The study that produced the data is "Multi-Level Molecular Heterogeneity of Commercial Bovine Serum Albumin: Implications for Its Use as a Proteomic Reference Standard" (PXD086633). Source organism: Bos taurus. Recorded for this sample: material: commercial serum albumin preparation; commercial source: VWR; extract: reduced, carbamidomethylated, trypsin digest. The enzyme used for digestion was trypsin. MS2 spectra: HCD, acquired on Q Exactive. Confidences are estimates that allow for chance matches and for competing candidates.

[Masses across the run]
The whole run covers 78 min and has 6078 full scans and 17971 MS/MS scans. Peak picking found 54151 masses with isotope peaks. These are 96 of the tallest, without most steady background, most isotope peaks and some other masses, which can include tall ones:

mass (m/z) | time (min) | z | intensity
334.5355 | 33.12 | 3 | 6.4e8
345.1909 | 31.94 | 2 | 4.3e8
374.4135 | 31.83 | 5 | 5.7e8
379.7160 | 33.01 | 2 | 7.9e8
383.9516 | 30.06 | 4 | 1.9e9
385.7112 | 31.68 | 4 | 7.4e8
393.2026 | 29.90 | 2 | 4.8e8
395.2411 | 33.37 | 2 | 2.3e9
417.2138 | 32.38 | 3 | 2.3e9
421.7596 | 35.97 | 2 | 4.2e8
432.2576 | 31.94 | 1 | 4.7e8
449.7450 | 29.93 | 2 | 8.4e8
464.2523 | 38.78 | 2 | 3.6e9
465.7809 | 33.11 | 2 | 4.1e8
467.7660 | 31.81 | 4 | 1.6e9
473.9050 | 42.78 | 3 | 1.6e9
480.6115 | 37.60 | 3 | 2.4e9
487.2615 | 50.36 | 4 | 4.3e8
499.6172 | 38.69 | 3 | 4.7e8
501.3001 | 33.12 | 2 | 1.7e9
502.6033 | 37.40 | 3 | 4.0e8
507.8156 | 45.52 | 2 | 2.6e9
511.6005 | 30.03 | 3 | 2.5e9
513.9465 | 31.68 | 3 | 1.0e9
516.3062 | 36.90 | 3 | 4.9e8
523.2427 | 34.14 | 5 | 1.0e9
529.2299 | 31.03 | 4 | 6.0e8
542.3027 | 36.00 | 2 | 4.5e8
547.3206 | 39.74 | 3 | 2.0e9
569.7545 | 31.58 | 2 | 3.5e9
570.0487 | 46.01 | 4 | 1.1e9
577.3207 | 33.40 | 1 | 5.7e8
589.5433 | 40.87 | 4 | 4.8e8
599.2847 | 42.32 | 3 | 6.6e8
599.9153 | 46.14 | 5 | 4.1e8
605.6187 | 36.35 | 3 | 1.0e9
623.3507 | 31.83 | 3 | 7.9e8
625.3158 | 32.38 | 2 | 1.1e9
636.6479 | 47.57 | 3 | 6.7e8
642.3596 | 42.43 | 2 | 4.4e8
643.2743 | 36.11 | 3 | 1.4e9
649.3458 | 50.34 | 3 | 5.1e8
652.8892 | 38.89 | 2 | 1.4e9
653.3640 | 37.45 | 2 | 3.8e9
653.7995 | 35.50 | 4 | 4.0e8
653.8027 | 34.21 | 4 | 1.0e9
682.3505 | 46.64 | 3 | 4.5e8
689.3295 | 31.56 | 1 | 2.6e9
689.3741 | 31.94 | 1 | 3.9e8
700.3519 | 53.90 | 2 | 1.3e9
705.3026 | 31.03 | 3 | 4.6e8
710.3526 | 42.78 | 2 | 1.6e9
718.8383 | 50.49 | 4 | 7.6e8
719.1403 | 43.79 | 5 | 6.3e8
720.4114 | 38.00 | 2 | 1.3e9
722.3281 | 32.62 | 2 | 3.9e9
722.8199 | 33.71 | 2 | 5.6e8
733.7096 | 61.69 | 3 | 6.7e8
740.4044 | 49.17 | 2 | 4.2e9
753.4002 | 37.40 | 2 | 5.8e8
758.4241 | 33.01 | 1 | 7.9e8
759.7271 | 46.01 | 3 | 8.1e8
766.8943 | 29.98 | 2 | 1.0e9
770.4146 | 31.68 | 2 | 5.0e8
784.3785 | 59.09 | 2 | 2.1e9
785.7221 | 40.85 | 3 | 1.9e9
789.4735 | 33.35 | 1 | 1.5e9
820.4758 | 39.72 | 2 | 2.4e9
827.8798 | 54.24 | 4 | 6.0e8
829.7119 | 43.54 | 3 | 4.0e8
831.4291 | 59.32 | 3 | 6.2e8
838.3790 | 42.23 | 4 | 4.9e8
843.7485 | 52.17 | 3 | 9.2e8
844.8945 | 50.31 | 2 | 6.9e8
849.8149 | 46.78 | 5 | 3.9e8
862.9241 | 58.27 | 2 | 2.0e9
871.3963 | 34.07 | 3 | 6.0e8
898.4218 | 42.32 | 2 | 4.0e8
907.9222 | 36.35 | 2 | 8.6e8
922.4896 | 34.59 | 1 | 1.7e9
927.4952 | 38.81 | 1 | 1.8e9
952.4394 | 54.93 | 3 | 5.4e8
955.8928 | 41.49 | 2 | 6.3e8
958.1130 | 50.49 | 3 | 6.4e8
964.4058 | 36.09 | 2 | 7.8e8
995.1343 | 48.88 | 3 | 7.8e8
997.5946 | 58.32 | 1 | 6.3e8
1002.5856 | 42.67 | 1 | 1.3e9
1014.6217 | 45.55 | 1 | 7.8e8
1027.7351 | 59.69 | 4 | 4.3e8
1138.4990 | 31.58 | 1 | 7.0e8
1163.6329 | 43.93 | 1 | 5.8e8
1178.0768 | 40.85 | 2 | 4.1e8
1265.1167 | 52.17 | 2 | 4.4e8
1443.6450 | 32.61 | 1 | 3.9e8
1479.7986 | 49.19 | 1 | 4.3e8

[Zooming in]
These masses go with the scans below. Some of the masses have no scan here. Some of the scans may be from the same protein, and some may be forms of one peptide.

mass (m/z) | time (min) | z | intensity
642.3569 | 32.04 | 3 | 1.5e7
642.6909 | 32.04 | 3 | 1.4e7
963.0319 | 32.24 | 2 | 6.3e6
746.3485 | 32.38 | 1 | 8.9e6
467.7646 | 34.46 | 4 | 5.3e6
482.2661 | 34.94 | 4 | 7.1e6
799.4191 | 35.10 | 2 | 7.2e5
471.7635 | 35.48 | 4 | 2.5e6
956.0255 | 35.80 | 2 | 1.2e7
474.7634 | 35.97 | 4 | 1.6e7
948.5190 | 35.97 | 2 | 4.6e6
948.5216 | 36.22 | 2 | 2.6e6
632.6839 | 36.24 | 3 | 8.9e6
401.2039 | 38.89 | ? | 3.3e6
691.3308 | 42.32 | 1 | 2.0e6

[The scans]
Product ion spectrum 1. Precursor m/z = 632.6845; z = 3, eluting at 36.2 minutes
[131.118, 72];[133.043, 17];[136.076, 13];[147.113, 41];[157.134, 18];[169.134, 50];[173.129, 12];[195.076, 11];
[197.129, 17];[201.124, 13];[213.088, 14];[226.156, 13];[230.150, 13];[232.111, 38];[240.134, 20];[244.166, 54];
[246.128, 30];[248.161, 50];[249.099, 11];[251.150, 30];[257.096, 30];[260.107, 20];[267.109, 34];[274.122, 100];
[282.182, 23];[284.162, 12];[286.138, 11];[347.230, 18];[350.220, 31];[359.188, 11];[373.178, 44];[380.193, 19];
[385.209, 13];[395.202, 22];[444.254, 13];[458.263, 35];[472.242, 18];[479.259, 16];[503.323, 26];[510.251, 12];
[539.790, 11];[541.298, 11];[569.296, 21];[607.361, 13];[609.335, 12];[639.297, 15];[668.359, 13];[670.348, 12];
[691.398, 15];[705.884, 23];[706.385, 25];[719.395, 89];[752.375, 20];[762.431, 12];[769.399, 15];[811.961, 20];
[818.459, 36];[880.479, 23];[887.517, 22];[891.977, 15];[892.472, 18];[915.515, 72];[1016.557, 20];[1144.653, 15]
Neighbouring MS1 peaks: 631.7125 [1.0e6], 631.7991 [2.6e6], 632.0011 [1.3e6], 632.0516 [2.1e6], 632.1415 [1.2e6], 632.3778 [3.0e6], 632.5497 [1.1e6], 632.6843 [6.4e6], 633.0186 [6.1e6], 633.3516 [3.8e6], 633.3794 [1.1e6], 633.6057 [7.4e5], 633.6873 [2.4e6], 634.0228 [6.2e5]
Peaks accounted for:
147.113	y1 +K
248.161	y2 +T
347.230	y3 +V
503.323	y4 +K(fo)
719.395	y6 +SE
818.459	y7 +V
915.515	y8 +P
458.263	y8^2+
1016.557	y9 +T
1144.653	y10 +K
705.884	y12^2+ +HE
762.431	y13^2+ +L
811.961	y14^2+ +V
891.977	y15^2+ +C(cam)
274.122	b2 +LC(cam)
752.375	b6
880.479	b7 +K
539.790	b9^2+ +TP
230.150	y2-H2O
246.128	a2
169.134	int PV-CO
173.129	int VT-CO
197.129	int PV
201.124	int VT
232.111	int C(cam)V-CO
249.099	int HE-H2O
251.150	int LH
260.107	int C(cam)V
267.109	int HE
284.162	int PVS
286.138	int EK(fo)
350.220	int VLH
380.193	int LHE
385.209	int EK(fo)V
395.202	int HEK
472.242	int VSEK(fo)
479.259	int VLHE
510.251	int C(cam)VLH
569.296	int PVSEK(fo)
668.359	int PVSEK(fo)V
133.043	C(cam) immonium
706.385	y12^2+ isotope
892.472	y15^2+ isotope
Peptide matches: {"LC(cam)VLHEKTPVSEK(fo)VTK": "probable"}
Source protein: Albumin (ALB, P02769)

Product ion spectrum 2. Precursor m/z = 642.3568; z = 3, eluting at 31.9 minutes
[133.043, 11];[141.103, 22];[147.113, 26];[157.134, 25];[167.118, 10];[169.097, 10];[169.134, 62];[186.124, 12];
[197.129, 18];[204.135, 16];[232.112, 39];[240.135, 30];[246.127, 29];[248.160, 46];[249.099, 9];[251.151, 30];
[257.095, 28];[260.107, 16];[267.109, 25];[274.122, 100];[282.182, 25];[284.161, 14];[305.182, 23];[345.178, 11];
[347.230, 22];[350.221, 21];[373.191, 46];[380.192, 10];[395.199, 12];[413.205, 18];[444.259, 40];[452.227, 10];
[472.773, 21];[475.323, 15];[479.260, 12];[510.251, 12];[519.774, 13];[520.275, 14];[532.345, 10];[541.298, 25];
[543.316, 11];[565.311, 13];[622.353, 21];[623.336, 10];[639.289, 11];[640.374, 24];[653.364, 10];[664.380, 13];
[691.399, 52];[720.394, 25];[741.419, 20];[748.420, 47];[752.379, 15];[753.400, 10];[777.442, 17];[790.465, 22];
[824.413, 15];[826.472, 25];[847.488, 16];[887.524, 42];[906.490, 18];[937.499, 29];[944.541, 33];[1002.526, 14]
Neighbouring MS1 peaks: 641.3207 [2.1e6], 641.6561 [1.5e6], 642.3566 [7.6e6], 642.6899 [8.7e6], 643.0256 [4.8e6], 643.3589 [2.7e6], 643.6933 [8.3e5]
Peaks accounted for: -
Peptide matches: unidentified

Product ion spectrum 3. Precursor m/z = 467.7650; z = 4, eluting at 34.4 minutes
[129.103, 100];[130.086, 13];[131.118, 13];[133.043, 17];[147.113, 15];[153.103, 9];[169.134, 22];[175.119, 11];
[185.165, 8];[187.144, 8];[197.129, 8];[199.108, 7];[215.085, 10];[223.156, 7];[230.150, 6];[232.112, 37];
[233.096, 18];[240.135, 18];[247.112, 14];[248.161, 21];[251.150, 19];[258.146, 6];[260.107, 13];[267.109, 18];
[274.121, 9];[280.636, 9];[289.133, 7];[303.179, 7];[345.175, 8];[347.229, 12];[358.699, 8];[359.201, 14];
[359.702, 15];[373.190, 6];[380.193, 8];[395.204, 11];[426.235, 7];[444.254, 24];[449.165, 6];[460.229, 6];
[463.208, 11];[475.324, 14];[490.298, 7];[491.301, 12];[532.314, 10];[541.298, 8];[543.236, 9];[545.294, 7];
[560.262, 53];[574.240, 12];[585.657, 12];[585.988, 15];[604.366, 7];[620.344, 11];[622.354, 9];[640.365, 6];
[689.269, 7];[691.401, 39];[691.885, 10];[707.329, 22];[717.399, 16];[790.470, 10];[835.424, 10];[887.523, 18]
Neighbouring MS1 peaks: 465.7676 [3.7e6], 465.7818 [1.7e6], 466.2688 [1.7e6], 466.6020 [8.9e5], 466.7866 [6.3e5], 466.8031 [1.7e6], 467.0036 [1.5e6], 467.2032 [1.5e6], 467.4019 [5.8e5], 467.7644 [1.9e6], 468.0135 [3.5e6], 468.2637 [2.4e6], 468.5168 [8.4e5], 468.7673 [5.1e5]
Relative to scan 1, this peptide measures about 28.00 Da lighter. Shared peaks include scan 1's b2, y1, y2 and y3. Shifted by that mass, divided by the ion's charge: scan 1's y4 to 475.324, y6 to 691.401, y7 to 790.470, y8 to 887.523, y12^2+ to 691.885.
Peaks accounted for:
147.113	y1 +K
248.161	y2 +T
347.229	y3 +V
475.324	y4 +K
604.366	y5 +E
691.401	y6 +S
790.470	y7 +V
887.523	y8 +P
691.885	y12^2+
532.314	y14^3+ +VL
585.657	y15^3+ +C(cam)
274.121	b2 +LC(cam)
373.190	b3 +V
129.103	y1-H2O
130.086	y1-NH3
230.150	y2-H2O
345.175	int SEK
380.193	int LHE
395.204	int HEK
541.298	int PVSEK
640.365	int PVSEKV
133.043	C(cam) immonium
585.988	y15^3+ isotope
Peptide matches: {"LC(cam)VLHEKTPVSEKVTK": "confident"}
Source protein: Albumin (ALB, P02769)

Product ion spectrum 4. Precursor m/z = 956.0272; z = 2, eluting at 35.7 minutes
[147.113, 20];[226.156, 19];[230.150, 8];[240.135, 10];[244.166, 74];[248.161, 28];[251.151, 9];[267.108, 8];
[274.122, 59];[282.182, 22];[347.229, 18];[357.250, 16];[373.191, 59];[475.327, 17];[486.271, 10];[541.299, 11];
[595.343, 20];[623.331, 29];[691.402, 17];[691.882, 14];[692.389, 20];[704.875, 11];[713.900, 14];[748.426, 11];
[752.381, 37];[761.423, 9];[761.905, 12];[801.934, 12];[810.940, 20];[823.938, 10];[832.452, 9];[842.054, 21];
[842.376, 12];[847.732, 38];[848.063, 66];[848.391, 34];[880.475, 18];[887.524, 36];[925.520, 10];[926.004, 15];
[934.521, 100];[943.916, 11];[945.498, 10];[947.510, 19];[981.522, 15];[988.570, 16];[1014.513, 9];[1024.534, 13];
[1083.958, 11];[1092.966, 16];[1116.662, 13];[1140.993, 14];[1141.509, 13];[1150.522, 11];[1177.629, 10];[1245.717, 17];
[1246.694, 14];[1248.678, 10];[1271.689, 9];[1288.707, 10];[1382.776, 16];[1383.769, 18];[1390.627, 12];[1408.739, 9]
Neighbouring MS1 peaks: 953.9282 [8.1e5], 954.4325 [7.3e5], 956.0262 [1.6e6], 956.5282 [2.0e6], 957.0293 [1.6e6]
Relative to scan 3, this peptide measures about 43.01 Da heavier. Recurring here: scan 3's b2, b3, y1, y2, y3, y4, y6 and y8.
Peaks accounted for:
147.113	y1 +K
248.161	y2 +T
347.229	y3 +V
475.327	y4 +K
691.402	y6 +SE
887.524	y8 +PV
988.570	y9 +T
1288.707	y11 +EK(carb)
274.122	b2 +LC(cam)
373.191	b3 +V
486.271	b4 +L
623.331	b5 +H
752.381	b6 +E
1024.534	b8 +K(carb)T
832.452	b14^2+
230.150	y2-H2O
1271.689	y11-NH3
1408.739	y12-NH3
704.875	y12-NH3^2+
761.423	y13-NH3^2+
810.940	y14-NH3^2+
823.938	b14-NH3^2+
595.343	a5
947.510	precursor-NH3^2+
541.299	int PVSEK
Peptide matches: {"LC(cam)VLHEK(carb)TPVSEKVTK": "likely"}
Source protein: Albumin (ALB, P02769), if the peptide is right

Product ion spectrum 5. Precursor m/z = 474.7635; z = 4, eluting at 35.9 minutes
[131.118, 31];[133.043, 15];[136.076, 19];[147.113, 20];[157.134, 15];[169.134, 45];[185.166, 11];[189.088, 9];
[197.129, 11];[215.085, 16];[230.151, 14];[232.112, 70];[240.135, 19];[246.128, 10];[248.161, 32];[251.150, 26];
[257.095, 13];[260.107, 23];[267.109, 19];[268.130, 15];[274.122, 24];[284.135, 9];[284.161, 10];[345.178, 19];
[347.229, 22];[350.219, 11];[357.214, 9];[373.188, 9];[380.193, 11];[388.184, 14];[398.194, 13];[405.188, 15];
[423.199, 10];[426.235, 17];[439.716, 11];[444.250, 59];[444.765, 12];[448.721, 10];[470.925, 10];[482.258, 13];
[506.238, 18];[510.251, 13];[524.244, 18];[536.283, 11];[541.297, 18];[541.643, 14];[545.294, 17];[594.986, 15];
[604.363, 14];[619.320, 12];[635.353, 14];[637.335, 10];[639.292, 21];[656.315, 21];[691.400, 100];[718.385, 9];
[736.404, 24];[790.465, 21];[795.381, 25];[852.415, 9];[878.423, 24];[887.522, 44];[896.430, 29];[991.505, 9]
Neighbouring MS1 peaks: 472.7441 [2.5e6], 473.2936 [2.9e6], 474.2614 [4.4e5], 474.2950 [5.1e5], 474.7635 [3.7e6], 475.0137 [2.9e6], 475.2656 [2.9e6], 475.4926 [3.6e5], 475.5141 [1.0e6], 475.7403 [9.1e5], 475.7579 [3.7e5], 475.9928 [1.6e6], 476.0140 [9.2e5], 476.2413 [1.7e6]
The same neutral mass as scan 1, in a different charge state and at about the same time. A modification may sit on another residue here, which would move the fragments between the two sites. Shared peaks include scan 1's b2, y1, y2 and y3.
Peaks accounted for:
147.113	y1 +K
248.161	y2 +T
347.229	y3 +V
604.363	y5 +EK
691.400	y6 +S
790.465	y7 +V
887.522	y8 +P
470.925	y12^3+
541.643	y14^3+ +VL
594.986	y15^3+ +C(cam)
274.122	b2 +LC(cam)
373.188	b3 +V
230.151	y2-H2O
991.505	b8-H2O
246.128	a2
284.161	int PVS
345.178	int SEK
350.219	int VLH
357.214	int EKV
380.193	int LHE
405.188	int HEK(fo)-H2O
423.199	int HEK(fo)
510.251	int C(cam)VLH
524.244	int HEK(fo)T
536.283	int LHEK(fo)
541.297	int PVSEK
133.043	C(cam) immonium
Peptide matches: {"LC(cam)VLHEK(fo)TPVSEKVTK": "probable"}
Source protein: Albumin (ALB, P02769)

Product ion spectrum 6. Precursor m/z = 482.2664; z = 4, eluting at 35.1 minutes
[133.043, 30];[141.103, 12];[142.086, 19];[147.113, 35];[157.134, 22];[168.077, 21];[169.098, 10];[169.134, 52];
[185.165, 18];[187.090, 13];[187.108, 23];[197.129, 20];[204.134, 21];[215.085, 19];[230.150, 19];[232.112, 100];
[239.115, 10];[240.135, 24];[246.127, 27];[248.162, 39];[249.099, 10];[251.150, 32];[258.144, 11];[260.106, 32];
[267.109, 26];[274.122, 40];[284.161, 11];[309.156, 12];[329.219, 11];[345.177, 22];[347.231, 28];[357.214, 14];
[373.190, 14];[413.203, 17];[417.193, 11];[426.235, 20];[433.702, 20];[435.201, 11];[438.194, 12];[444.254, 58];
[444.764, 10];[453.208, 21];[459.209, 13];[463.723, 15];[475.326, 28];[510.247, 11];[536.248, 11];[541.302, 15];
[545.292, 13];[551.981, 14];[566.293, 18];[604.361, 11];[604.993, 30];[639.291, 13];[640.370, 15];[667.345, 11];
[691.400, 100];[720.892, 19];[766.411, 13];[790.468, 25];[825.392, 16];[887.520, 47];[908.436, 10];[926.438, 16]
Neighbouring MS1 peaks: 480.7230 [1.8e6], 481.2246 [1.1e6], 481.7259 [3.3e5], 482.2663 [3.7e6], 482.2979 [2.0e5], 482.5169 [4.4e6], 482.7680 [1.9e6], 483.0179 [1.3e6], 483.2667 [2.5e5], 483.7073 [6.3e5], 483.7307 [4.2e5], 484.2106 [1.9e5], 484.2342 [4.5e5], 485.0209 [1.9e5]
Against scan 3, the neutral mass is about 58.01 Da heavier. Shared peaks include that scan's y1, y2, y3, y4, y5, y6, y7 and y8. Moved by the same mass, divided by the ion's charge: scan 3's y12^2+ to 720.892, y15^3+ to 604.993.
Peaks accounted for:
147.113	y1 +K
248.162	y2 +T
347.231	y3 +V
475.326	y4 +K
604.361	y5 +E
691.400	y6 +S
790.468	y7 +V
887.520	y8 +P
720.892	y12^2+
604.993	y15^3+ +C(cam)VL
274.122	b2 +LC(cam)
373.190	b3 +V
230.150	y2-H2O
329.219	y3-H2O
246.127	a2
284.161	int PVS
345.177	int SEK
357.214	int EKV
413.203	int PVSE
435.201	int HEK(cm)-H2O
453.208	int HEK(cm)
510.247	int C(cam)VLH
541.302	int PVSEK
566.293	int LHEK(cm)
640.370	int PVSEKV
133.043	C(cam) immonium
Peptide matches: {"LC(cam)VLHEK(cm)TPVSEKVTK": "likely"}
Source protein: Albumin (ALB, P02769), if the peptide is right

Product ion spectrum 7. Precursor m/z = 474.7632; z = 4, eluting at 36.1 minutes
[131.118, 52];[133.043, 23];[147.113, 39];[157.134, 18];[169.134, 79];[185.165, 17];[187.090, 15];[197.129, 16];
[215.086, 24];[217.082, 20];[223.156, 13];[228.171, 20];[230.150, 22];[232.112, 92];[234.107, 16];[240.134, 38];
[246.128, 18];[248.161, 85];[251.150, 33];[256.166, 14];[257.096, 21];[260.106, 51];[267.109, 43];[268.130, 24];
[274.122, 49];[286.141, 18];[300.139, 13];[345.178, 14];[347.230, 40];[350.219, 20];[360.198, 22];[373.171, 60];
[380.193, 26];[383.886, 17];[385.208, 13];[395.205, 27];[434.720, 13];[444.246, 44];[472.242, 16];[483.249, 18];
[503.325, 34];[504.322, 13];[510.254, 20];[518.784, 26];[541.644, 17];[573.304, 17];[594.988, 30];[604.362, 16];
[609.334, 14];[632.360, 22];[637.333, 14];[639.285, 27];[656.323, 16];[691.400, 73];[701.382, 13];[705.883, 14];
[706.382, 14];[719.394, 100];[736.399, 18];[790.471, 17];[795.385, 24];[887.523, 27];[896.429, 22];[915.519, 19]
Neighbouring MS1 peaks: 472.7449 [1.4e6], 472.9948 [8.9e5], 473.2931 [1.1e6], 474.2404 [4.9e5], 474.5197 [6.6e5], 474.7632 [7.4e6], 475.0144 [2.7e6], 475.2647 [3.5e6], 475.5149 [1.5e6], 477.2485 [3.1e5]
Same precursor as scan 5 and at about the same time. A modification may sit on another residue here, which would move the fragments between the two sites. The peaks in common include that scan's b2, y1, y2, y3, y14^3+ and y15^3+.
Peaks accounted for:
147.113	y1 +K
248.161	y2 +T
347.230	y3 +V
503.325	y4 +K(fo)
632.360	y5 +E
719.394	y6 +S
360.198	y6^2+
915.519	y8 +PV
705.883	y12^2+
541.644	y14^3+ +VL
594.988	y15^3+ +C(cam)
274.122	b2 +LC(cam)
230.150	y2-H2O
701.382	y6-H2O
246.128	a2
350.219	int VLH
373.171	int SEK(fo)
380.193	int LHE
385.208	int EK(fo)V
395.205	int HEK
472.242	int VSEK(fo)
133.043	C(cam) immonium
706.382	y12^2+ isotope
Peptide matches: {"LC(cam)VLHEKTPVSEK(fo)VTK": "probable"}
Source protein: Albumin (ALB, P02769)

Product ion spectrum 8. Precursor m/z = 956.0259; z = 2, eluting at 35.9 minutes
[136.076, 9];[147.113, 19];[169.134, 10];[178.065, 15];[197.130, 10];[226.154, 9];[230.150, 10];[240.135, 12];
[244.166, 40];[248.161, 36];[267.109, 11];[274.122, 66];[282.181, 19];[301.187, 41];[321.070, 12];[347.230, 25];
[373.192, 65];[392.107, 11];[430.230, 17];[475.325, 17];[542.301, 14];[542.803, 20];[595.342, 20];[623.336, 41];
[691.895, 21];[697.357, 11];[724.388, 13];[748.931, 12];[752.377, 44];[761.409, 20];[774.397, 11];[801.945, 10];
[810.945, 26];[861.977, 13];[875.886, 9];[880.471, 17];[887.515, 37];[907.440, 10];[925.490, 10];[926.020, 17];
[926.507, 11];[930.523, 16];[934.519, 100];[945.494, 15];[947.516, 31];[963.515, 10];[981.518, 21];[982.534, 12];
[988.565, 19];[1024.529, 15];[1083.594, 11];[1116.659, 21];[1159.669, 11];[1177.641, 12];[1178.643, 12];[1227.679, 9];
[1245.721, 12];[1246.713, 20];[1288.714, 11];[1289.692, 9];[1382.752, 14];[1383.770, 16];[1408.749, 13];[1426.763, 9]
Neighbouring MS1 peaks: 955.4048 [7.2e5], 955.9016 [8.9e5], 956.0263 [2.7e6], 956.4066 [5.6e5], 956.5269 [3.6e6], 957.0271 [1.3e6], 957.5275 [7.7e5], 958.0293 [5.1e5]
Peaks accounted for:
147.113	y1 +K
248.161	y2 +T
347.230	y3 +V
930.523	y8
1159.669	y10 +KT
1288.714	y11 +E
274.122	b2 +LC(cam)
373.192	b3 +V
623.336	b5 +LH
752.377	b6 +E
880.471	b7 +K
981.518	b8 +T
1177.641	b10 +PV
697.357	b12^2+ +SE
230.150	y2-H2O
1408.749	y12-NH3
810.945	y14-NH3^2+
963.515	b8-H2O
774.397	b13-NH3^2+
595.342	a5
947.516	precursor-NH3^2+
169.134	int PV-CO
197.130	int PV
267.109	int HE
1178.643	b10 isotope
Peptide matches: {"LC(cam)VLHEKTPVSEK(carb)VTK": "unlikely", "LC(cam)VLHEK(carb)TPVSEKVTK": "unlikely"}
These differ only in where the modification sits.
Source protein: Albumin (ALB, P02769), if the peptide is right

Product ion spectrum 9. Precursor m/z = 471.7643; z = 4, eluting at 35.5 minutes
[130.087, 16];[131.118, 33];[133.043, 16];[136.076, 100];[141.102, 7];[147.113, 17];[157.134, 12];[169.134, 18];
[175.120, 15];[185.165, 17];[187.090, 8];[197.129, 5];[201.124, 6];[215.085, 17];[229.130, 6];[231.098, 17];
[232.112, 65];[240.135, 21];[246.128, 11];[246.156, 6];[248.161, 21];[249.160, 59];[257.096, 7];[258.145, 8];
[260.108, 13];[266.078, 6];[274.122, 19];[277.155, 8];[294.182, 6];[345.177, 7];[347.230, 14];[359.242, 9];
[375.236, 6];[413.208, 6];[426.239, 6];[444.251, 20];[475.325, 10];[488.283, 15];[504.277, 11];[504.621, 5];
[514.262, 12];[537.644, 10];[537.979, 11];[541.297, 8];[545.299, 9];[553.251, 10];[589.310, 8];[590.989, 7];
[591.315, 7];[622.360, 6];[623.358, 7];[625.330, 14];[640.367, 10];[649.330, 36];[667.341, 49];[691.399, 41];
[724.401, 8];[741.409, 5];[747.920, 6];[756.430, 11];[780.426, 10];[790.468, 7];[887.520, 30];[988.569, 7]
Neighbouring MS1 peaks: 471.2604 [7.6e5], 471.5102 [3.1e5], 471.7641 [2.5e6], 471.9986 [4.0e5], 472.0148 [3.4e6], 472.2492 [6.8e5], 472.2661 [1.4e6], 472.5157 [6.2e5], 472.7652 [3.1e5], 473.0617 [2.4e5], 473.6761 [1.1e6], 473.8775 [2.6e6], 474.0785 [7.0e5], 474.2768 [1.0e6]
Relative to scan 3, the neutral mass is about 16.00 Da heavier. Shared peaks include scan 3's b2, y1, y2, y3, y4, y6, y7 and y8. Moved by the same mass, divided by the ion's charge: scan 3's y14^3+ to 537.644, y15^3+ to 590.989.
Peaks accounted for:
147.113	y1 +K
248.161	y2 +T
347.230	y3 +V
475.325	y4 +K
691.399	y6 +SE
790.468	y7 +V
887.520	y8 +P
988.569	y9 +T
623.358	y11^2+ +EK
756.430	y13^2+ +LH(ox)
504.621	y13^3+
537.644	y14^3+ +V
590.989	y15^3+ +C(cam)
274.122	b2 +LC(cam)
130.087	y1-NH3
747.920	y13-NH3^2+
246.128	a2
345.177	int SEK
541.297	int PVSEK
640.367	int PVSEKV
133.043	C(cam) immonium
537.979	y14^3+ isotope
Peptide matches: {"LC(cam)VLH(ox)EKTPVSEKVTK": "likely"}
Source protein: Albumin (ALB, P02769), if the peptide is right

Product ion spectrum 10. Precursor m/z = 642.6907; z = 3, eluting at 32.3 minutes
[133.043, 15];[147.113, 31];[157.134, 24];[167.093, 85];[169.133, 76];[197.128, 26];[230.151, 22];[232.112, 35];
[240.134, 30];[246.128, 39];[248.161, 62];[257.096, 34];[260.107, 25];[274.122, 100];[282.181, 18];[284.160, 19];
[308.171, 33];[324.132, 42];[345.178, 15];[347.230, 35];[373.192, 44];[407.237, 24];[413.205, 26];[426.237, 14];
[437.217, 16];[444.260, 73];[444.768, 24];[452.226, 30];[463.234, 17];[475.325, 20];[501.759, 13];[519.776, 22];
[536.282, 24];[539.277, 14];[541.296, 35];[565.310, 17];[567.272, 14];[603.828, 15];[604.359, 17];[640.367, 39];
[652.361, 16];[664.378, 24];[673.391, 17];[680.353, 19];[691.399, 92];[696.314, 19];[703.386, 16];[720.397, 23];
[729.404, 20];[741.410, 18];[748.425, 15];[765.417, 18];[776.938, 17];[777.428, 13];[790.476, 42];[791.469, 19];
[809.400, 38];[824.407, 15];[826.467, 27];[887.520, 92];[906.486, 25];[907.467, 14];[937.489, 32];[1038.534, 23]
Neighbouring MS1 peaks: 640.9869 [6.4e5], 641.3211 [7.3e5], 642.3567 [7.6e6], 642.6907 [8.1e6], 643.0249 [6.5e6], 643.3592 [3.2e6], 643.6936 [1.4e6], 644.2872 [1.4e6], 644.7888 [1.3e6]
Against scan 3, this peptide measures about 58.02 Da heavier. The peaks in common include that scan's b3, y1, y2, y3, y4, y6, y7 and y8.
Peaks accounted for:
147.113	y1 +K
248.161	y2 +T
347.230	y3 +V
475.325	y4 +K
691.399	y6 +SE
790.476	y7 +V
887.520	y8 +P
444.260	y8^2+
652.361	y11^2+ +EK(cm)T
777.428	y13^2+ +LH
274.122	b2 +LC(cam)
373.192	b3 +V
230.151	y2-H2O
673.391	y6-H2O
246.128	a2
284.160	int PVS
345.178	int SEK
413.205	int PVSE
541.296	int PVSEK
640.367	int PVSEKV
133.043	C(cam) immonium
Peptide matches: {"LC(cam)VLHEK(cm)TPVSEKVTK": "likely"}
Source protein: Albumin (ALB, P02769), if the peptide is right

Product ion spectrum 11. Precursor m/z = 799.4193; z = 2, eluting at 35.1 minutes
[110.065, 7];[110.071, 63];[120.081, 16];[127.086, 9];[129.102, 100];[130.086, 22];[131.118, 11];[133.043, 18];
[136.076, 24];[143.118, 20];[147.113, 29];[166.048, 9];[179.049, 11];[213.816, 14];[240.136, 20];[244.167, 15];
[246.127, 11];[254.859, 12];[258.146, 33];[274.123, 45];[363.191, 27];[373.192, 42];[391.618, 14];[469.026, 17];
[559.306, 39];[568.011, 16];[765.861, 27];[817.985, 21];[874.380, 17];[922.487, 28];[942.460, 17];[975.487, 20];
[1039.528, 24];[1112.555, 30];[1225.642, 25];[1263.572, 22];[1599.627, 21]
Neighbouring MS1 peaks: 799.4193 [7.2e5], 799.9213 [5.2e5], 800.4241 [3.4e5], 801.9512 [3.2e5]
Relative to scan 3, this peptide measures about 270.21 Da lighter. The peaks in common include that scan's b2, b3 and y1.
Peaks accounted for:
147.113	y1 +K
363.191	y3 +SE
559.306	y5 +PV
975.487	y8 +EK(cm)T
1112.555	y9 +H
1225.642	y10 +L
274.123	b2 +LC(cam)
373.192	b3 +V
1039.528	b8
129.102	y1-H2O
130.086	y1-NH3
258.146	y2-H2O
246.127	a2
110.071	H immonium
133.043	C(cam) immonium
Peptide matches: {"LC(cam)VLHEK(cm)TPVSEK": "likely"}
Source protein: Albumin (ALB, P02769), if the peptide is right

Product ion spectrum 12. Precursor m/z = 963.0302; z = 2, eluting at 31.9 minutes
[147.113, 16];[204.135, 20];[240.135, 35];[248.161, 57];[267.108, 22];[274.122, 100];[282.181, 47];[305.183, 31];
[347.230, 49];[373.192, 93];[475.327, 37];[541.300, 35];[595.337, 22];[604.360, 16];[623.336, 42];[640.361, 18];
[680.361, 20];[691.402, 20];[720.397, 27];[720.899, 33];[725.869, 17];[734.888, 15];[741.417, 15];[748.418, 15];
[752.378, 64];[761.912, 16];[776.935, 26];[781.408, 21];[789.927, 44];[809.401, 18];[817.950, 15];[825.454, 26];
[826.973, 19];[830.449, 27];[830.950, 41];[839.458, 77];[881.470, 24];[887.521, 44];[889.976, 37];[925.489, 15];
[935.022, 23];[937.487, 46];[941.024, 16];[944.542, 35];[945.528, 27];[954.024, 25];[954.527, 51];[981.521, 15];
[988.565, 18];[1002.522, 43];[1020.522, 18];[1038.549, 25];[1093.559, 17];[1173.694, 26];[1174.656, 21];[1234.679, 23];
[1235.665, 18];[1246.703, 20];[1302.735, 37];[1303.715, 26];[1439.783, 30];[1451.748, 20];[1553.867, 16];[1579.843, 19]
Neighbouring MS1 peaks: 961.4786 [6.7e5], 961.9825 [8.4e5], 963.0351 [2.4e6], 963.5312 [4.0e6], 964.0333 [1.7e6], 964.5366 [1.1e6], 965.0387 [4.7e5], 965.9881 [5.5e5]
Relative to scan 3, the neutral mass is about 57.01 Da heavier. Recurring here: scan 3's b3, y1, y2, y3, y4, y5, y6 and y8. Moved by the same mass, divided by the ion's charge: scan 3's y12^2+ to 720.397.
Peaks accounted for:
147.113	y1 +K
248.161	y2 +T
347.230	y3 +V
475.327	y4 +K
604.360	y5 +E
691.402	y6 +S
887.521	y8 +PV
988.565	y9 +T
1173.694	y10 +K(cam)
1302.735	y11 +E
1439.783	y12 +H
720.397	y12^2+
776.935	y13^2+ +L
274.122	b2 +LC(cam)
373.192	b3 +V
623.336	b5 +LH
752.378	b6 +E
937.487	b7 +K(cam)
1038.549	b8 +T
1234.679	b10 +PV
725.869	b12^2+ +SE
789.927	b13^2+ +K
839.458	b14^2+ +V
889.976	b15^2+ +T
817.950	y14-NH3^2+
1020.522	b8-H2O
781.408	b13-NH3^2+
830.449	b14-H2O^2+
830.950	b14-NH3^2+
881.470	b15-NH3^2+
595.337	a5
954.024	precursor-H2O^2+
954.527	precursor-NH3^2+
267.108	int HE
541.300	int PVSEK
720.899	y12^2+ isotope
Peptide matches: {"LC(cam)VLHEK(cam)TPVSEKVTK": "probable"}
Source protein: Albumin (ALB, P02769)

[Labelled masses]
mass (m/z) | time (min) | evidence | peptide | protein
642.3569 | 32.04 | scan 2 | unknown | -
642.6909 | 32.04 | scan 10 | LC(cam)VLHEK(cm)TPVSEKVTK (uncertain) | ALB, if the peptide is right
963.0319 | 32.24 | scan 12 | LC(cam)VLHEK(cam)TPVSEKVTK | ALB
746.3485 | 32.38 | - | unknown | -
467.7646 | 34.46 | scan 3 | LC(cam)VLHEKTPVSEKVTK | ALB
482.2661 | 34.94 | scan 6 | LC(cam)VLHEK(cm)TPVSEKVTK (uncertain) | ALB, if the peptide is right
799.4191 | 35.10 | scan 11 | LC(cam)VLHEK(cm)TPVSEK (uncertain) | ALB, if the peptide is right
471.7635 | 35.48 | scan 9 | LC(cam)VLH(ox)EKTPVSEKVTK (uncertain) | ALB, if the peptide is right
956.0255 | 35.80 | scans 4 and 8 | LC(cam)VLHEK(carb)TPVSEKVTK (uncertain) | ALB, if the peptide is right
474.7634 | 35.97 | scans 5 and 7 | LC(cam)VLHEKTPVSEK(fo)VTK | ALB
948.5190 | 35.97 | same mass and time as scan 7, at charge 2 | LC(cam)VLHEKTPVSEK(fo)VTK | ALB
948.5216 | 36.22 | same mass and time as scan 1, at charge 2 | LC(cam)VLHEKTPVSEK(fo)VTK | ALB
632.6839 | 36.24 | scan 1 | LC(cam)VLHEKTPVSEK(fo)VTK | ALB
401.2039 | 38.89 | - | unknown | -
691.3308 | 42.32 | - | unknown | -